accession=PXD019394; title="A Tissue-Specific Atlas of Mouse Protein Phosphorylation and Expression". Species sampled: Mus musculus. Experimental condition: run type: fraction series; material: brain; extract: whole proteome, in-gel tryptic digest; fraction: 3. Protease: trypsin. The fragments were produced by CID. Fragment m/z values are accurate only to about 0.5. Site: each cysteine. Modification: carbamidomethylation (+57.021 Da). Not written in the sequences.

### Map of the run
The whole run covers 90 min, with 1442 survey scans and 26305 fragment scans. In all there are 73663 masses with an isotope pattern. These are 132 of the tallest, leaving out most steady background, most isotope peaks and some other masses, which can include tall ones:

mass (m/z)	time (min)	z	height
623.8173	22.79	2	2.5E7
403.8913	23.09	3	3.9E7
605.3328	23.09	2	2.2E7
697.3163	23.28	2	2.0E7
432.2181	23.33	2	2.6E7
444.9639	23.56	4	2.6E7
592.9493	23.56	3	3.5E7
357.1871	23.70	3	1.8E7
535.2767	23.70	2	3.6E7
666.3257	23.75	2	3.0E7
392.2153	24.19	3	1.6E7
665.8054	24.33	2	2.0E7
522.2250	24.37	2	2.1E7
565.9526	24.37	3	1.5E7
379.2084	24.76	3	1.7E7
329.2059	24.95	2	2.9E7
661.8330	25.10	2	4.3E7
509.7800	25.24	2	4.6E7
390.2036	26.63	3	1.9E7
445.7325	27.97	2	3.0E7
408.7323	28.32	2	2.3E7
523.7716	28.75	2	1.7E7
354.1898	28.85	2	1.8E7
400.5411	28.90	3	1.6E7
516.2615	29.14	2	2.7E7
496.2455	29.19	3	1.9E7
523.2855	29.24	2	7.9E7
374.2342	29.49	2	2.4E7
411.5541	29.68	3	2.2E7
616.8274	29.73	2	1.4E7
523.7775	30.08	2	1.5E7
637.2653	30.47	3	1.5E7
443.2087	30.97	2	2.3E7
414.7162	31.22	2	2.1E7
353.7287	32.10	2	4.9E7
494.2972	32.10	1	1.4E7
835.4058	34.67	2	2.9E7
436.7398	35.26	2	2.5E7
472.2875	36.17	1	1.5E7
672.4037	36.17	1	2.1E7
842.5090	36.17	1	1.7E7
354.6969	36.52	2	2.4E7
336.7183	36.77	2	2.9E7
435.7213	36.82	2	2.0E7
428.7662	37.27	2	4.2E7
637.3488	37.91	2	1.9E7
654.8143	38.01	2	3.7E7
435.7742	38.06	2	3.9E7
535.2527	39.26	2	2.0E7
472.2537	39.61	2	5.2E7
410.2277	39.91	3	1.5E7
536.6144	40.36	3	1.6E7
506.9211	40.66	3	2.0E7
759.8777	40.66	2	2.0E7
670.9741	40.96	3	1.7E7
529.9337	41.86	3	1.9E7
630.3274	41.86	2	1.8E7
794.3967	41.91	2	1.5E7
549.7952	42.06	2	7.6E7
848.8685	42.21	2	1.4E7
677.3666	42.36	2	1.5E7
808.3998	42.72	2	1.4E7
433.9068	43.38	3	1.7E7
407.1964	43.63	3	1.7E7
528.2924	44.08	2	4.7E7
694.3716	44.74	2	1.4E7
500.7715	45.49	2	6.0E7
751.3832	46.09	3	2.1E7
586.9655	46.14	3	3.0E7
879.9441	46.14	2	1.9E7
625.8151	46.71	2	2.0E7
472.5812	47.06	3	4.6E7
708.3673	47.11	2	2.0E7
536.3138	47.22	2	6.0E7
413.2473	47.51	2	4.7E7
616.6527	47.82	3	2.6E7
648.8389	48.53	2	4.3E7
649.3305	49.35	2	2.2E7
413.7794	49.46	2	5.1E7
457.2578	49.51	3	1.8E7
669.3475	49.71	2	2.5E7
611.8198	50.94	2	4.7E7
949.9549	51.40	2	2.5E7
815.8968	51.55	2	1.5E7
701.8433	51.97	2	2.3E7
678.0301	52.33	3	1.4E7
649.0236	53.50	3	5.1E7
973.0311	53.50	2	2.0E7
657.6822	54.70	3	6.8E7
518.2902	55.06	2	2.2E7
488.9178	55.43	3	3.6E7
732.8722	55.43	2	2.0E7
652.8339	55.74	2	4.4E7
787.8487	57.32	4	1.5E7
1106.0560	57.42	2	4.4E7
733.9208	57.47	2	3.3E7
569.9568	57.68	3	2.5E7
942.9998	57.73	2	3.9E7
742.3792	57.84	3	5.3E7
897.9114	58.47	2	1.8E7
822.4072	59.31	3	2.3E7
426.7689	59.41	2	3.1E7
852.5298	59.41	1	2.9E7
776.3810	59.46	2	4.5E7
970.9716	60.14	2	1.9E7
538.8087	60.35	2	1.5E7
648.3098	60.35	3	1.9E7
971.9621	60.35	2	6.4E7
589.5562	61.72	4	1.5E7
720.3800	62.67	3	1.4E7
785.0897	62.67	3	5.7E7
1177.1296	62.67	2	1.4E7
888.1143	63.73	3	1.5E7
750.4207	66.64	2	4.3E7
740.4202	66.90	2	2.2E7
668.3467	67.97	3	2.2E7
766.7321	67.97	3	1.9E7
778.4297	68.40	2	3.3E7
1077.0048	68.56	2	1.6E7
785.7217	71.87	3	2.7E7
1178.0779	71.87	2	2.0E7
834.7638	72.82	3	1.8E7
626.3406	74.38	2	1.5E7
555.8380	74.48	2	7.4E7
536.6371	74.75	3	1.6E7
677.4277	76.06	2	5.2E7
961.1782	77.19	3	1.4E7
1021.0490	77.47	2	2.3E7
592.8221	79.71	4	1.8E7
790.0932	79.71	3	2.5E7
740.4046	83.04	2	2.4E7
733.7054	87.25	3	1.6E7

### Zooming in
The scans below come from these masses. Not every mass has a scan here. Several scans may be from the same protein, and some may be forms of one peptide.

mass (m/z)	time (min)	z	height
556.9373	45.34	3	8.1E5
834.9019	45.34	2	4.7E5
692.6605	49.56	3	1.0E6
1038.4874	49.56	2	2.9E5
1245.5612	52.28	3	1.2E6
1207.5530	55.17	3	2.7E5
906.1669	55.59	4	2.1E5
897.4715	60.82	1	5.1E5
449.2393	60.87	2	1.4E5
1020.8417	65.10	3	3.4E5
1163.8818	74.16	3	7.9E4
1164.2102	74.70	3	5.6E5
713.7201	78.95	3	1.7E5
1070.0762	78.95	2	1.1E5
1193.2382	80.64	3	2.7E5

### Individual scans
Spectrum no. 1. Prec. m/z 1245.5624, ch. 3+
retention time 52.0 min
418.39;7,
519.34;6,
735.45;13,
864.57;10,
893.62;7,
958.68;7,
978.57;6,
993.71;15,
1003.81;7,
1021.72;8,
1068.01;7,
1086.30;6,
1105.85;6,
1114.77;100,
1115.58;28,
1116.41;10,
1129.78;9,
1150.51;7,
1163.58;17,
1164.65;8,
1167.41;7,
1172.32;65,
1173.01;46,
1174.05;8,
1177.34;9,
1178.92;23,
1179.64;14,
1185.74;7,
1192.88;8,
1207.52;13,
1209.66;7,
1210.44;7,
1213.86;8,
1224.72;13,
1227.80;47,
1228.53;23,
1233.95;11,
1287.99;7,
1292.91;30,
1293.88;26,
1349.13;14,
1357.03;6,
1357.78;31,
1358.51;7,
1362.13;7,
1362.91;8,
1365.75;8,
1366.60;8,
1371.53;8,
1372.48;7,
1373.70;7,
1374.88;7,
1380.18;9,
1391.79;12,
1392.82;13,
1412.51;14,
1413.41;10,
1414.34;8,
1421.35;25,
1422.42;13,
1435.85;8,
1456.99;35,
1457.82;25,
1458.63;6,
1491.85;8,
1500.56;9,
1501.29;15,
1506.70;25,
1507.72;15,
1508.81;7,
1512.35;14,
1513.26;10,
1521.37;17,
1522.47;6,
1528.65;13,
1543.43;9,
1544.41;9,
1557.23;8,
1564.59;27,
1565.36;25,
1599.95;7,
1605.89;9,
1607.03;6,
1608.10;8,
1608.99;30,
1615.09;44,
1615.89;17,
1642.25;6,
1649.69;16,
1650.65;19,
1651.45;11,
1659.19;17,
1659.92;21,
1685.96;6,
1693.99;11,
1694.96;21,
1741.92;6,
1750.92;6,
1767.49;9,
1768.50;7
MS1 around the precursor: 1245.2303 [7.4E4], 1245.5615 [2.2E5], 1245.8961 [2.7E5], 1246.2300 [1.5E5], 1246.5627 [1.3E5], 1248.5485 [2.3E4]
Sequence: VTFSATSQAQELQDPSQ(+0.98)HSYYDSGLEESETPSSK (prob. 70%) / VTFSATSQAQELQ(+0.98)DPSQHSYYDSGLEESETPSSK (prob. 10%)
Positional isomers that this scan does not fully resolve.
From: Protocadherin 1 (Pcdh1, F7BJK1)
Peak labels (best match): y4 = 418.39; y5 = 519.34; y7 = 735.45; y8 = 864.57; b9 = 893.62; y17^2 = 958.68; y20^2 = 1114.77; b11 = 1150.51; y11 = 1163.58; y11 13C = 1164.65; y21^2 = 1172.32; y32^3 = 1178.92; b21^2 = 1185.74; y22-H2O^2 = 1227.80; y23^2 = 1292.91; y24^2 = 1357.78; y13 = 1365.75; y13 13C = 1366.60; b25^2 = 1371.53; b13 = 1391.79; b13 13C = 1392.82; y26^2 = 1456.99; b27-H2O^2 = 1491.85; b27^2 = 1500.56; b14 = 1506.70; b14 13C = 1507.72; y27-H2O^2 = 1512.35; y27^2 = 1521.37; y14 = 1528.65; b28^2 = 1544.41; y28^2 = 1564.59; b29^2 = 1608.99; y29^2 = 1615.09; b30^2 = 1659.19

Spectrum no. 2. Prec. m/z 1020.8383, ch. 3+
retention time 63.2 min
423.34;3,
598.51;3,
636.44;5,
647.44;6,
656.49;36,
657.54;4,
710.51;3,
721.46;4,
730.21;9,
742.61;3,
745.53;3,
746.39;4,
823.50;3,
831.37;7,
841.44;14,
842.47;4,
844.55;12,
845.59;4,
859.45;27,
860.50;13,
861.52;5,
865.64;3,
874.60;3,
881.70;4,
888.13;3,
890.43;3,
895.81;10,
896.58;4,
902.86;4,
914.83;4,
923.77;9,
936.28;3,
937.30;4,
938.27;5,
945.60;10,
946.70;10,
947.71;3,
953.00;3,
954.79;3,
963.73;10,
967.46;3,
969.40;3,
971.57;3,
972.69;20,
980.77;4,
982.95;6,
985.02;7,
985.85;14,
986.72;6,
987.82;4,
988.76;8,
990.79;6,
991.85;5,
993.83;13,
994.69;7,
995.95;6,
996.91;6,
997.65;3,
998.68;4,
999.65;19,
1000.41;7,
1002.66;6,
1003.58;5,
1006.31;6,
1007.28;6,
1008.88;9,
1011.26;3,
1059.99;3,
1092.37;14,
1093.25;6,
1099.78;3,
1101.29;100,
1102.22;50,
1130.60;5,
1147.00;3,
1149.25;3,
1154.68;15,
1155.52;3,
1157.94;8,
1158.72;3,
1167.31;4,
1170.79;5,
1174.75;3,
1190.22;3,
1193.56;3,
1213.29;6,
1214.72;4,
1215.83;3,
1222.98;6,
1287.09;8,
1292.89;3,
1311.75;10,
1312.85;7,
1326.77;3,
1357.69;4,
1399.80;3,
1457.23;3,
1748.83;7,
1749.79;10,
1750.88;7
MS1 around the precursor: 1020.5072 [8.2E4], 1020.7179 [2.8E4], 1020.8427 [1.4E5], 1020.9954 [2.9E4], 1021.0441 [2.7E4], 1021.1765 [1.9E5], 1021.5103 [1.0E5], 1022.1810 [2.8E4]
Sequence: DSATLEEIPLTQTSDFPPTATPASAQTAAK isolated at M+1 (prob. 70%) / DSATLEEIPLTQTSDFPPTATPASAQ(+0.98)TAAK (prob. 10%)
From: Protocadherin 1 (Pcdh1, F7BJK1), if the peptide is right
Peak labels (best match): y14^2 = 656.49; y15^2 = 730.21; b7 = 746.39; b8-H2O = 841.44; b8-H2O 13C = 842.47; y9 = 844.55; y9 13C = 845.59; b8 = 859.45; b8 13C = 860.50; y18^2 = 881.70; b17^2 = 923.77; y10 = 945.60; y11-H2O = 998.68; y11-NH3 = 999.65; y22-H2O^2 = 1092.37; y22^2 = 1101.29; y23^2 = 1157.94; b11 = 1170.79; y13 = 1214.72; y13 13C = 1215.83; y25^2 = 1287.09; y14 = 1311.75; y14 13C = 1312.85; b13 = 1399.80; b16 = 1748.83

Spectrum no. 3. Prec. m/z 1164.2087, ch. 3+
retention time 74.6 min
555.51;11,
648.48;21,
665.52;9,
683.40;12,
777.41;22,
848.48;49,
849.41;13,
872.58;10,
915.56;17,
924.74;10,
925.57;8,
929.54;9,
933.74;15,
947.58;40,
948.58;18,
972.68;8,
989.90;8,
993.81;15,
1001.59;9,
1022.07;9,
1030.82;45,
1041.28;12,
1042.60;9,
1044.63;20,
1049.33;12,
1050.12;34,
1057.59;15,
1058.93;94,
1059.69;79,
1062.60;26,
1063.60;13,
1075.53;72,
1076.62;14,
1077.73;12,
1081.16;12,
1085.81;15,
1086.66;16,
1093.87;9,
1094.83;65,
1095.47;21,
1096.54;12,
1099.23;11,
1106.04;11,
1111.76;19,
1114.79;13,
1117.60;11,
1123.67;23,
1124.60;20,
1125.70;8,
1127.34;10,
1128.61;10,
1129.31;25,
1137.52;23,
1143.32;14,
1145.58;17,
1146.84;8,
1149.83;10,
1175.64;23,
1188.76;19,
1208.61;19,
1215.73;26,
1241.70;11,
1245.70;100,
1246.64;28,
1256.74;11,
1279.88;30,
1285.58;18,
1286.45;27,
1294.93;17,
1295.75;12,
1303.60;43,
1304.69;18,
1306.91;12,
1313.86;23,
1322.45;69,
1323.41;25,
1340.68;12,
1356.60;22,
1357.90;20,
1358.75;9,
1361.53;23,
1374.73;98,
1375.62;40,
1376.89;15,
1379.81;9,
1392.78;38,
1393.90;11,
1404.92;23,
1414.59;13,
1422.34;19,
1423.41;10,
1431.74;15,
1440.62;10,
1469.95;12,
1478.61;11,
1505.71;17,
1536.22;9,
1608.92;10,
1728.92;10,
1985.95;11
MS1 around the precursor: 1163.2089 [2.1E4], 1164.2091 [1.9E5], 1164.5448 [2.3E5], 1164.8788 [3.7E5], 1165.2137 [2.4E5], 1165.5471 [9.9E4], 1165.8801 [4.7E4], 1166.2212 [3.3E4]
Sequence: DAGPN(+0.98)GVASYELQAGPEAQELFGLQVAEDQEEK (prob. 80%)
From: Protocadherin 1 (Pcdh1, F7BJK1), if the peptide is right
Peak labels: y5 = 648.48; b8 = 683.40; y6 = 777.41; y7 = 848.48; y7 13C = 849.41; y8 = 947.58; y8 13C = 948.58; b20^2 = 993.81; y18^2 = 1030.82; b21^2 = 1050.12; y9-H2O = 1057.59; y19^2 = 1058.93; b11 = 1062.60; b11 13C = 1063.60; y9 = 1075.53; y9 13C = 1076.62; y20^2 = 1094.83; b22-H2O^2 = 1114.79; b22^2 = 1123.67; b12 = 1175.64; y10 = 1188.76; b24^2 = 1208.61; y11 = 1245.70; y11 13C = 1246.64; y23^2 = 1279.88; b13 = 1303.60; b13 13C = 1304.69; b26^2 = 1322.45; b27^2 = 1357.90; y24^2 = 1361.53; b14 = 1374.73; b14 13C = 1375.62; y12 = 1392.78; y12 13C = 1393.90; y25^2 = 1404.92; b28^2 = 1422.34; b15 = 1431.74; y26^2 = 1440.62; y13 = 1505.71; b18 = 1728.92; b20 = 1985.95

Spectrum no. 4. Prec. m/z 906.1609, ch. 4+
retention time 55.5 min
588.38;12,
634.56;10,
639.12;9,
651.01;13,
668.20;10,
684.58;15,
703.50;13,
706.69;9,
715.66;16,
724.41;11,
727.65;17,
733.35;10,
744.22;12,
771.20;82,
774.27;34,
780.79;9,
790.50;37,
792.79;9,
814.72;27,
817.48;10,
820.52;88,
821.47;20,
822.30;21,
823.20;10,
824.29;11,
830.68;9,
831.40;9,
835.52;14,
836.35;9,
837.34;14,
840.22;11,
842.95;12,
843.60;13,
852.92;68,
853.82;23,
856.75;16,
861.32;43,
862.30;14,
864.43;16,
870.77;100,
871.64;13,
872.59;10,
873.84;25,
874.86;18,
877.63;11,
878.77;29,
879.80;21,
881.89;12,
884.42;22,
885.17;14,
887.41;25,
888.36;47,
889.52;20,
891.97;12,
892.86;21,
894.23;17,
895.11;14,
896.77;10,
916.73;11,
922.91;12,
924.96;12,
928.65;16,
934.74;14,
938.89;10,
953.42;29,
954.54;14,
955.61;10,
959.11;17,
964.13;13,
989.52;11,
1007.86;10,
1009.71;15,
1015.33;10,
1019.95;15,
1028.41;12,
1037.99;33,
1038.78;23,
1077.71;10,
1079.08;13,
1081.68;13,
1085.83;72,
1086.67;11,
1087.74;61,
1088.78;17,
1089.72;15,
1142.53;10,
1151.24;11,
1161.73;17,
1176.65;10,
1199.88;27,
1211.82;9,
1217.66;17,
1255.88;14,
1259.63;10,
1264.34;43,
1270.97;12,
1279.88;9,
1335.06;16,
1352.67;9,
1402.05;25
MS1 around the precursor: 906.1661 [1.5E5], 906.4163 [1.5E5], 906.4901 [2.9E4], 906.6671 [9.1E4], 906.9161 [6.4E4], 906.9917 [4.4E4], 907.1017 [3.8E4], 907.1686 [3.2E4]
Sequence: HQVVQDLPPANTFVGTGDTTSTGSEQYSDYSYR isolated at M+1 (prob. 55%) / HQVVQDLPPAN(+0.98)TFVGTGDTTSTGSEQYSDYSYR (prob. 10%) / HQVVQDLPPANTFVGTGDTTSTGSEQ(+0.98)YSDYSYR (prob. 5%) / HQ(+0.98)VVQDLPPANTFVGTGDTTSTGSEQYSDYSYR (prob. 5%)
From: Protocadherin 1 (Pcdh1, F7BJK1), if the peptide is right
Peak labels (best match): y4 = 588.38; y5 = 703.50; b14^2 = 774.27; y6 = 790.50; b7 = 820.52; b7 13C = 821.47; b16^2 = 852.92; y7 = 953.42; y7 13C = 954.54; y17^2 = 959.11; y18^2 = 1009.71; y19^2 = 1037.99; y8 = 1081.68; b10 = 1085.83; b10 13C = 1086.67; y20^2 = 1087.74; b11 = 1199.88; y22^2 = 1211.82; b25^2 = 1270.97; b26^2 = 1335.06

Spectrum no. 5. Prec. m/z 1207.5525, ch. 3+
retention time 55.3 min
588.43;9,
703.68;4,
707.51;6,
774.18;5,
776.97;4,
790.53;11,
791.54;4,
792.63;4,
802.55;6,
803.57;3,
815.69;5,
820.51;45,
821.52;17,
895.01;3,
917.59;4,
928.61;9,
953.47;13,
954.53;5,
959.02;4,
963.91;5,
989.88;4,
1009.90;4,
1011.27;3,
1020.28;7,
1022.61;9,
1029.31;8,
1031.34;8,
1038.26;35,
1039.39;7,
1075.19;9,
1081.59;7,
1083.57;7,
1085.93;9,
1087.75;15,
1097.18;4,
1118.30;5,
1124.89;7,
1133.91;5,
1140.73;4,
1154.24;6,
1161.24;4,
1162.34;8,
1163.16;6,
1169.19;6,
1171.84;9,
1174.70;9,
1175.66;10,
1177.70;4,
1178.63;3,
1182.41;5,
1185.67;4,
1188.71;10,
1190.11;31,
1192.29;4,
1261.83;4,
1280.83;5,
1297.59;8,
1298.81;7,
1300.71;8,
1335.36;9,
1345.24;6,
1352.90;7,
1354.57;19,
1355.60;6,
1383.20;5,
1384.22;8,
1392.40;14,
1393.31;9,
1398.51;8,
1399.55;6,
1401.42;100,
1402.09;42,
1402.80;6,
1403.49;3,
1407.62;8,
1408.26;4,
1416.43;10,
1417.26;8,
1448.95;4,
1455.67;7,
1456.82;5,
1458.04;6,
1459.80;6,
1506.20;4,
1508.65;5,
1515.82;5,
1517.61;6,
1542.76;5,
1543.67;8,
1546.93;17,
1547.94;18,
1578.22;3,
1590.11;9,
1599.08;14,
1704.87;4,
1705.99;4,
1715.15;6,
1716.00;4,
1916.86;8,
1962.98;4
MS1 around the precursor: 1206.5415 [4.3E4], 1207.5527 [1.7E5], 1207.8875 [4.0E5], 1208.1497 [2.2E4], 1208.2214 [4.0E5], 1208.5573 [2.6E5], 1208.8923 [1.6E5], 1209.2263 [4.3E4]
Sequence: HQVVQDLPPANTFVGTGDTTSTGSEQYSDYSYR (prob. 99%)
From: Protocadherin 1 (Pcdh1, F7BJK1)
Peak labels: y4 = 588.43; b6 = 707.51; y6 = 790.53; y6 13C = 791.54; b7 = 820.51; b7 13C = 821.52; b8 = 917.59; y7 = 953.47; y7 13C = 954.53; y17^2 = 959.02; y19^2 = 1038.26; y8 = 1081.59; y20^2 = 1087.75; y21^2 = 1161.24; y10 = 1297.59; b12 = 1300.71; y25^2 = 1352.90; y11 = 1354.57; y11 13C = 1355.60; y26-H2O^2 = 1392.40; y26^2 = 1401.42; b27-H2O^2 or b27-NH3^2 = 1407.62; b27^2 = 1416.43; y12 = 1455.67; y12 13C = 1456.82; b28^2 = 1459.80; y13 = 1542.76; b14 = 1546.93; b14 13C = 1547.94; b30-H2O^2 = 1590.11; b30^2 = 1599.08; y17 = 1916.86

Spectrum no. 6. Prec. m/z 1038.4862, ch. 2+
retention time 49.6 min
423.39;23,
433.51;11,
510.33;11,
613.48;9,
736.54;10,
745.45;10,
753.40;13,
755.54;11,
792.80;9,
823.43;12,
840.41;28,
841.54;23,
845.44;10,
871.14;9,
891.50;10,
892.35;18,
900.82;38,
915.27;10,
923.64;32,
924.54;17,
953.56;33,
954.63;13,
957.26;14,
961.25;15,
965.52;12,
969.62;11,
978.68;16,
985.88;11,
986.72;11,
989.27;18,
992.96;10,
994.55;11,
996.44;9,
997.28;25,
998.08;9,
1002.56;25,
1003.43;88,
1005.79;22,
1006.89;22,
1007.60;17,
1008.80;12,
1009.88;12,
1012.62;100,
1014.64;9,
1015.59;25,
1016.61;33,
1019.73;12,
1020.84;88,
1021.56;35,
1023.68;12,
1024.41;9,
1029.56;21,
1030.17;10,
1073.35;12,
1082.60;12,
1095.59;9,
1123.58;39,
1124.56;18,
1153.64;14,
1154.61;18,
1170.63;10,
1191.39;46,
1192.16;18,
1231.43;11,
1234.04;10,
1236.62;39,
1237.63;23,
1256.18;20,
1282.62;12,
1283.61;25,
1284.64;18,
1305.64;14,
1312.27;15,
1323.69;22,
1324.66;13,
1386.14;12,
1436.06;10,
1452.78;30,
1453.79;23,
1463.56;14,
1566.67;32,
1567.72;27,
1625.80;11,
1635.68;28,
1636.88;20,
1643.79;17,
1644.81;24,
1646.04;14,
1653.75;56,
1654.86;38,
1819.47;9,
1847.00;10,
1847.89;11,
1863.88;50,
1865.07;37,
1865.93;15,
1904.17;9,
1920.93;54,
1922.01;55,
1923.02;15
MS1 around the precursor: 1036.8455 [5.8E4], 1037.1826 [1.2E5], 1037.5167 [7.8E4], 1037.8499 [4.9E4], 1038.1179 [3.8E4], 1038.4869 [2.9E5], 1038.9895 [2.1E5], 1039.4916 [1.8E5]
Sequence: FERPTYEAELSENSPIGH (prob. 99%)
From: Protocadherin 1 (Pcdh1, F7BJK1)
Peak labels: y4 = 423.39; y5 = 510.33; y7 = 753.40; y8-NH3 = 823.43; y8 = 840.41; y16^2 = 900.82; b7 or b16-H2O^2 = 923.64; y9 = 953.56; y9 13C = 954.63; b8 = 994.55; precursor-H2O^2 = 1029.56; y10 = 1082.60; b9 = 1123.58; b9 13C = 1124.56; y11 = 1153.64; b10 = 1236.62; b10 13C = 1237.63; y12 = 1282.62; b11-H2O = 1305.64; b11 = 1323.69; b11 13C = 1324.66; b12 = 1452.78; b12 13C = 1453.79; b13 = 1566.67; b13 13C = 1567.72; y15-H2O or a14 = 1625.80; b14-H2O = 1635.68; y15 = 1643.79; b14 = 1653.75; b14 13C = 1654.86; b16 = 1863.88; b16 13C = 1865.07; b17 = 1920.93; b17 13C = 1922.01

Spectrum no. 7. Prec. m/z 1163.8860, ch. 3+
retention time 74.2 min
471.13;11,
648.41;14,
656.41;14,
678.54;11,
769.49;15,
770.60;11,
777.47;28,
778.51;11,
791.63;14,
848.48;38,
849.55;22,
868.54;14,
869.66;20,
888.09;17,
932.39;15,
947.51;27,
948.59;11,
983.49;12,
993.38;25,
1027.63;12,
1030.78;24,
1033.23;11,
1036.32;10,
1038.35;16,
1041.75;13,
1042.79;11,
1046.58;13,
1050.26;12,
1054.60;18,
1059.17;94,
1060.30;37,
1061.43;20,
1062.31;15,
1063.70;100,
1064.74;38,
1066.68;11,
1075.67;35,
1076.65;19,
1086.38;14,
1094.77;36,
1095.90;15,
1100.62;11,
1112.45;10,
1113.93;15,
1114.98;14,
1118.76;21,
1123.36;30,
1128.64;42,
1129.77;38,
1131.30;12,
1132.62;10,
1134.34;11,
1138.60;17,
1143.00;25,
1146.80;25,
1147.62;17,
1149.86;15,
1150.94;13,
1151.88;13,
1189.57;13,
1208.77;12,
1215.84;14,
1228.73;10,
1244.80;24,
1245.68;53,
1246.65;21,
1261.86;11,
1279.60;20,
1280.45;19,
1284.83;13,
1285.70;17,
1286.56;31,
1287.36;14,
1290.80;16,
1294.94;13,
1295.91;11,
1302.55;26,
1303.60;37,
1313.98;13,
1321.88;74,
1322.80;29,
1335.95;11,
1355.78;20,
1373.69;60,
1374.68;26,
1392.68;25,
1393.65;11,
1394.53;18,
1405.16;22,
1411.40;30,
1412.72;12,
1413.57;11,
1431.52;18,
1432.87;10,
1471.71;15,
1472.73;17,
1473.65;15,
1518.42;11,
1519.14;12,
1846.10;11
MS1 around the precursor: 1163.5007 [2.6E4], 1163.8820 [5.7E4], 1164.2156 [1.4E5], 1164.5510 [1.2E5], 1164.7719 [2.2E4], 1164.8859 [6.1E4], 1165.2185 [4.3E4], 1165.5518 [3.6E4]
Sequence: DAGPNGVASYELQAGPEAQELFGLQVAEDQEEK (prob. 90%)
From: Protocadherin 1 (Pcdh1, F7BJK1)
Peak labels: y5 = 648.41; b9 = 769.49; y6 = 777.47; y6 13C = 778.51; y7 = 848.48; y7 13C = 849.55; b10 = 932.39; y8 = 947.51; y8 13C = 948.59; y18^2 = 1030.78; y19^2 = 1059.17; y9 = 1075.67; y9 13C = 1076.65; y20^2 = 1094.77; b22^2 = 1123.36; y11 = 1245.68; y11 13C = 1246.65; y23^2 = 1279.60; b26^2 = 1321.88; b14 = 1373.69; y12 = 1392.68; y12 13C = 1393.65; b15-H2O or b28-H2O^2 = 1412.72; y28^2 = 1518.42

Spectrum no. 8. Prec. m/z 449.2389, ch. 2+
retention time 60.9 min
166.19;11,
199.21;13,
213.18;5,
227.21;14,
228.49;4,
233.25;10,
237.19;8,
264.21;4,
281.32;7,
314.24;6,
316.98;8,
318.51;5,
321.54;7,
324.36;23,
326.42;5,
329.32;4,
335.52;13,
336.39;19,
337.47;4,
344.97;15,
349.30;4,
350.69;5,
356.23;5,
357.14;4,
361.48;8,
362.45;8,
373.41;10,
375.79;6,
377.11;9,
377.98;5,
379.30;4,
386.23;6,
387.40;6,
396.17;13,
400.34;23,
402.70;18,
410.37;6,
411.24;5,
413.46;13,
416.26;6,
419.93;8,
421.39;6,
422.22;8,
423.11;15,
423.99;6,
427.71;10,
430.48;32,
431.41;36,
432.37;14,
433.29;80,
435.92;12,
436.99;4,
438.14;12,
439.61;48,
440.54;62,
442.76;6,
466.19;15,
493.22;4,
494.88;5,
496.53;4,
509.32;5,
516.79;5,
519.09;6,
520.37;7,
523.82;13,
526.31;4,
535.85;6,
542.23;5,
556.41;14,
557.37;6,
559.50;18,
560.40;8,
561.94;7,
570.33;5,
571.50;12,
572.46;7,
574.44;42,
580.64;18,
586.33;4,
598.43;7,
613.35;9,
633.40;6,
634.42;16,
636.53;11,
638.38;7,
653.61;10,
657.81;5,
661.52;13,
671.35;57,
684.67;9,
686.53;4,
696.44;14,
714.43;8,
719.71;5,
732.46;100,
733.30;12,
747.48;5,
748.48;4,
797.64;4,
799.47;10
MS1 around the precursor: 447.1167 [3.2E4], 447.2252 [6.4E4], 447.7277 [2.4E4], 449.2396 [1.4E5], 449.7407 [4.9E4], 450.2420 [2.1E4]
Sequence: LLPSYSAF (prob. 95%)
From: Protocadherin 1 (Pcdh1, F7BJK1)
Peak labels: y1 = 166.19; a2 = 199.21; b2 = 227.21; y2 = 237.19; b3 or y3 = 324.36; precursor-H2O^2 = 440.54; b5-H2O or y5-H2O = 556.41; y5 or b5 = 574.44; b6 = 661.52; y6 = 671.35; b7-H2O = 714.43; b7 = 732.46; b7 13C = 733.30

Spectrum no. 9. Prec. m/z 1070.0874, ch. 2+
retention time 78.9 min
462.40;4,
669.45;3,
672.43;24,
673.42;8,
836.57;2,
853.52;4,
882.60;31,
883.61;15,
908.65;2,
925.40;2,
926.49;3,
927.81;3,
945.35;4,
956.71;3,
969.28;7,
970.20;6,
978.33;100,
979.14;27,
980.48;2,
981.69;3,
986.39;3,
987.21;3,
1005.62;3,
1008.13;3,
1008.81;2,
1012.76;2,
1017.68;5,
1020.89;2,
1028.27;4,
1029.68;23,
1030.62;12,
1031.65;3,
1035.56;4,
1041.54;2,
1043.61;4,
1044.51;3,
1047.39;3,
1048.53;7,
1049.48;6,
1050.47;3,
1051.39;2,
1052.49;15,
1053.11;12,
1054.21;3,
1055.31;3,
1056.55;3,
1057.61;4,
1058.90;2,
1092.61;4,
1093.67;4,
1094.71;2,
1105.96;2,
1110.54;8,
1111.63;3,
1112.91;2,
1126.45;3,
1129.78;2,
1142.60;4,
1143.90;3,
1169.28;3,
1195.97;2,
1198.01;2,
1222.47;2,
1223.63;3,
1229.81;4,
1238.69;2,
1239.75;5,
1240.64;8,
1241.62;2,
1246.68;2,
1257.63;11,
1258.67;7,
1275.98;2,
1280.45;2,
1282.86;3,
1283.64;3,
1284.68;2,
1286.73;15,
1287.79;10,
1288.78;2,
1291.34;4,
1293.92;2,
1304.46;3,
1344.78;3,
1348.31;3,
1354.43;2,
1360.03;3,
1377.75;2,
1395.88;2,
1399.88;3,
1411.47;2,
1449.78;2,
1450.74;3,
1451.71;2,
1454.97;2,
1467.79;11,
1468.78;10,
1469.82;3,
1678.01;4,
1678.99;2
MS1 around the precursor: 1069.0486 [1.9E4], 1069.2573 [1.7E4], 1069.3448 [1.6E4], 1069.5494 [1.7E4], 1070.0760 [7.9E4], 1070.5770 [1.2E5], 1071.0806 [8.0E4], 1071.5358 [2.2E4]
Sequence: AIPENTNIGSLFPIPLATDR (prob. 90%)
From: Protocadherin 1 (Pcdh1, F7BJK1)
Peak labels: y6 = 672.43; y6 13C = 673.42; b8 = 853.52; y8 = 882.60; y8 13C = 883.61; y18^2 = 978.33; b10-NH3 = 980.48; y9 = 1029.68; y9 13C = 1030.62; b11-H2O = 1092.61; b11-NH3 = 1093.67; b11-NH3 13C = 1094.71; b11 = 1110.54; b11 13C = 1111.63; y10 = 1142.60; y11 = 1229.81; b12-H2O = 1239.75; b12-NH3 = 1240.64; b12-NH3 13C = 1241.62; b12 = 1257.63; b12 13C = 1258.67; y12 = 1286.73; y12 13C = 1287.79; y13 = 1399.88; b14-H2O = 1449.78; b14-NH3 = 1450.74; b14-NH3 13C = 1451.71; b14 = 1467.79; b14 13C = 1468.78; b16 = 1678.01; b16 13C = 1678.99

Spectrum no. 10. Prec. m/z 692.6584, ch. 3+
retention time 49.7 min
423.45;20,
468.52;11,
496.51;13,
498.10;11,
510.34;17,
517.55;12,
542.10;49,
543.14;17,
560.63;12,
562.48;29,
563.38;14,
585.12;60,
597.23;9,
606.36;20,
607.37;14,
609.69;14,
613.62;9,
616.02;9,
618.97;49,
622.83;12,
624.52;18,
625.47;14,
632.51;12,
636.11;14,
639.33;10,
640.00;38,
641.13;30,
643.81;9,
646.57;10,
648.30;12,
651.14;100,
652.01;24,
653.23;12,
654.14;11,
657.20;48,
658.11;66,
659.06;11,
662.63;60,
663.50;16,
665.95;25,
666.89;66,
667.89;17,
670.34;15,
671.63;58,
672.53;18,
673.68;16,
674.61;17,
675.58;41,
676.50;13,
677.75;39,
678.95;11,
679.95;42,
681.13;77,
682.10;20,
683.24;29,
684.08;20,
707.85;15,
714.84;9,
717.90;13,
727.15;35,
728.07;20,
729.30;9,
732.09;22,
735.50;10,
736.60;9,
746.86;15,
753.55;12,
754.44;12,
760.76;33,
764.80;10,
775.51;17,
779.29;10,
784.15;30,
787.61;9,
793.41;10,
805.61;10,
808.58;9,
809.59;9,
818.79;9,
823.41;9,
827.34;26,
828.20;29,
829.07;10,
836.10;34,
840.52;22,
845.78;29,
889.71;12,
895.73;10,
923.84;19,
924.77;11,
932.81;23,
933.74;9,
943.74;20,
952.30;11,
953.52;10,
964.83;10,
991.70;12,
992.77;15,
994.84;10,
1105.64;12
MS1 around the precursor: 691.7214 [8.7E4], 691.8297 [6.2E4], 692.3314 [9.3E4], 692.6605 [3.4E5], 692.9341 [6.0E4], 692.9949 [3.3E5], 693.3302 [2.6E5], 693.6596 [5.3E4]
Sequence: FERPTYEAELSENSPIGH (prob. 99%)
From: Protocadherin 1 (Pcdh1, F7BJK1)
Peak labels: y5 = 510.34; y10^2 = 542.10; b9^2 = 562.48; b10^2 = 618.97; b11^2 = 662.63; b12^2 = 727.15; b13^2 = 784.15; b14^2 = 827.34; y8 = 840.52

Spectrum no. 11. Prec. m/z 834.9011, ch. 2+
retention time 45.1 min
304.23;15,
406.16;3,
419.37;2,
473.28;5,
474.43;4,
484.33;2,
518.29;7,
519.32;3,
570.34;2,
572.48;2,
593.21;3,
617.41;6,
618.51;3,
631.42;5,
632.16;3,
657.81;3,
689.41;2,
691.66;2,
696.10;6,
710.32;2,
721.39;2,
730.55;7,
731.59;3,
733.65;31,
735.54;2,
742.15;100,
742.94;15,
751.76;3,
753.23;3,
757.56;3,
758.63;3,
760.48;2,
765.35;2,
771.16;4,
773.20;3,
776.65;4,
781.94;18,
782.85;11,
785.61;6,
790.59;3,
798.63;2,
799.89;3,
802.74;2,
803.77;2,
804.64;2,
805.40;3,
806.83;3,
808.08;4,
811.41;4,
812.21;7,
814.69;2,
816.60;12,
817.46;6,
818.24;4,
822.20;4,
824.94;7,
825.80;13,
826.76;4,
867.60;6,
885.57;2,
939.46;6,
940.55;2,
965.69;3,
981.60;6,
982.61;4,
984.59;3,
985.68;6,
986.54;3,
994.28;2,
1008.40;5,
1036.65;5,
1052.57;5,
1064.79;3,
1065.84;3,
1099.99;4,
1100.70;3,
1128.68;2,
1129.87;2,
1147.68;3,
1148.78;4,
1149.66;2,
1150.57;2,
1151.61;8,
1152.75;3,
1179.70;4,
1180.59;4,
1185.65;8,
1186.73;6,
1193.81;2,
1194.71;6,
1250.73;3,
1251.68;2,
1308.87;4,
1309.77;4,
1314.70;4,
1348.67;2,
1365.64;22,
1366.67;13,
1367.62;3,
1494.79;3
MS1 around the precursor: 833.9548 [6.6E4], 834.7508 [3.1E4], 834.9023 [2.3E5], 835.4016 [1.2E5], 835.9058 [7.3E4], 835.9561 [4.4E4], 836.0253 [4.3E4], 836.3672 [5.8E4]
Sequence: GEPAEGFNHLVVDER (prob. 99%)
From: Plexin-A4 (Plxna4, Q80UG2)
Peak labels: y2 = 304.23; y3 = 419.37; b5 = 484.33; y4 = 518.29; y4 13C = 519.32; y5 = 617.41; y5 13C = 618.51; y6 = 730.55; y6 13C = 731.59; y13^2 = 742.15; precursor-H2O^2 = 825.80; y7 = 867.60; b9 = 939.46; b9 13C = 940.55; y8 = 981.60; y8 13C = 982.61; b10 = 1052.57; y9 = 1128.68; b11 = 1151.61; b11 13C = 1152.75; y10 = 1185.65; y10 13C = 1186.73; b12 = 1250.73; b12 13C = 1251.68; y11 = 1314.70; b13-NH3 = 1348.67; b13 = 1365.64; b13 13C = 1366.67; b14 = 1494.79

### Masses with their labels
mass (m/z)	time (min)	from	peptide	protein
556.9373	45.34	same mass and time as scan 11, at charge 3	GEPAEGFNHLVVDER	Plxna4
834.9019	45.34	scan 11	GEPAEGFNHLVVDER	Plxna4
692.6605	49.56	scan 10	FERPTYEAELSENSPIGH	Pcdh1
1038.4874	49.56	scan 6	FERPTYEAELSENSPIGH	Pcdh1
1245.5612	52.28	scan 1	VTFSATSQAQELQDPSQ(+0.98)HSYYDSGLEESETPSSK (site uncertain)	Pcdh1
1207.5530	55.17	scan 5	HQVVQDLPPANTFVGTGDTTSTGSEQYSDYSYR	Pcdh1
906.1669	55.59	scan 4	HQVVQDLPPANTFVGTGDTTSTGSEQYSDYSYR isolated at M+1 (uncertain)	Pcdh1, if the peptide is right
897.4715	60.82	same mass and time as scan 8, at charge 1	LLPSYSAF	Pcdh1
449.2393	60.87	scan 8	LLPSYSAF	Pcdh1
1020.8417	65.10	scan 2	DSATLEEIPLTQTSDFPPTATPASAQTAAK isolated at M+1 (uncertain)	Pcdh1, if the peptide is right
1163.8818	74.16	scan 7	DAGPNGVASYELQAGPEAQELFGLQVAEDQEEK	Pcdh1
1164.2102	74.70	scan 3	DAGPN(+0.98)GVASYELQAGPEAQELFGLQVAEDQEEK (uncertain)	Pcdh1, if the peptide is right
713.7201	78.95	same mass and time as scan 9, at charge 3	AIPENTNIGSLFPIPLATDR	Pcdh1
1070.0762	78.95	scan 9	AIPENTNIGSLFPIPLATDR	Pcdh1
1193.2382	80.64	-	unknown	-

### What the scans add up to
- Scans 1, 5, 6, 7, 8, 9 and 10: 6 peptides of Protocadherin 1 (Pcdh1, F7BJK1). These scans cover residues 15-67, 119-136, 830-862, 878-911 and 1026-1033 of its 1077 residues. Scans 2, 3 and 4 may belong here too.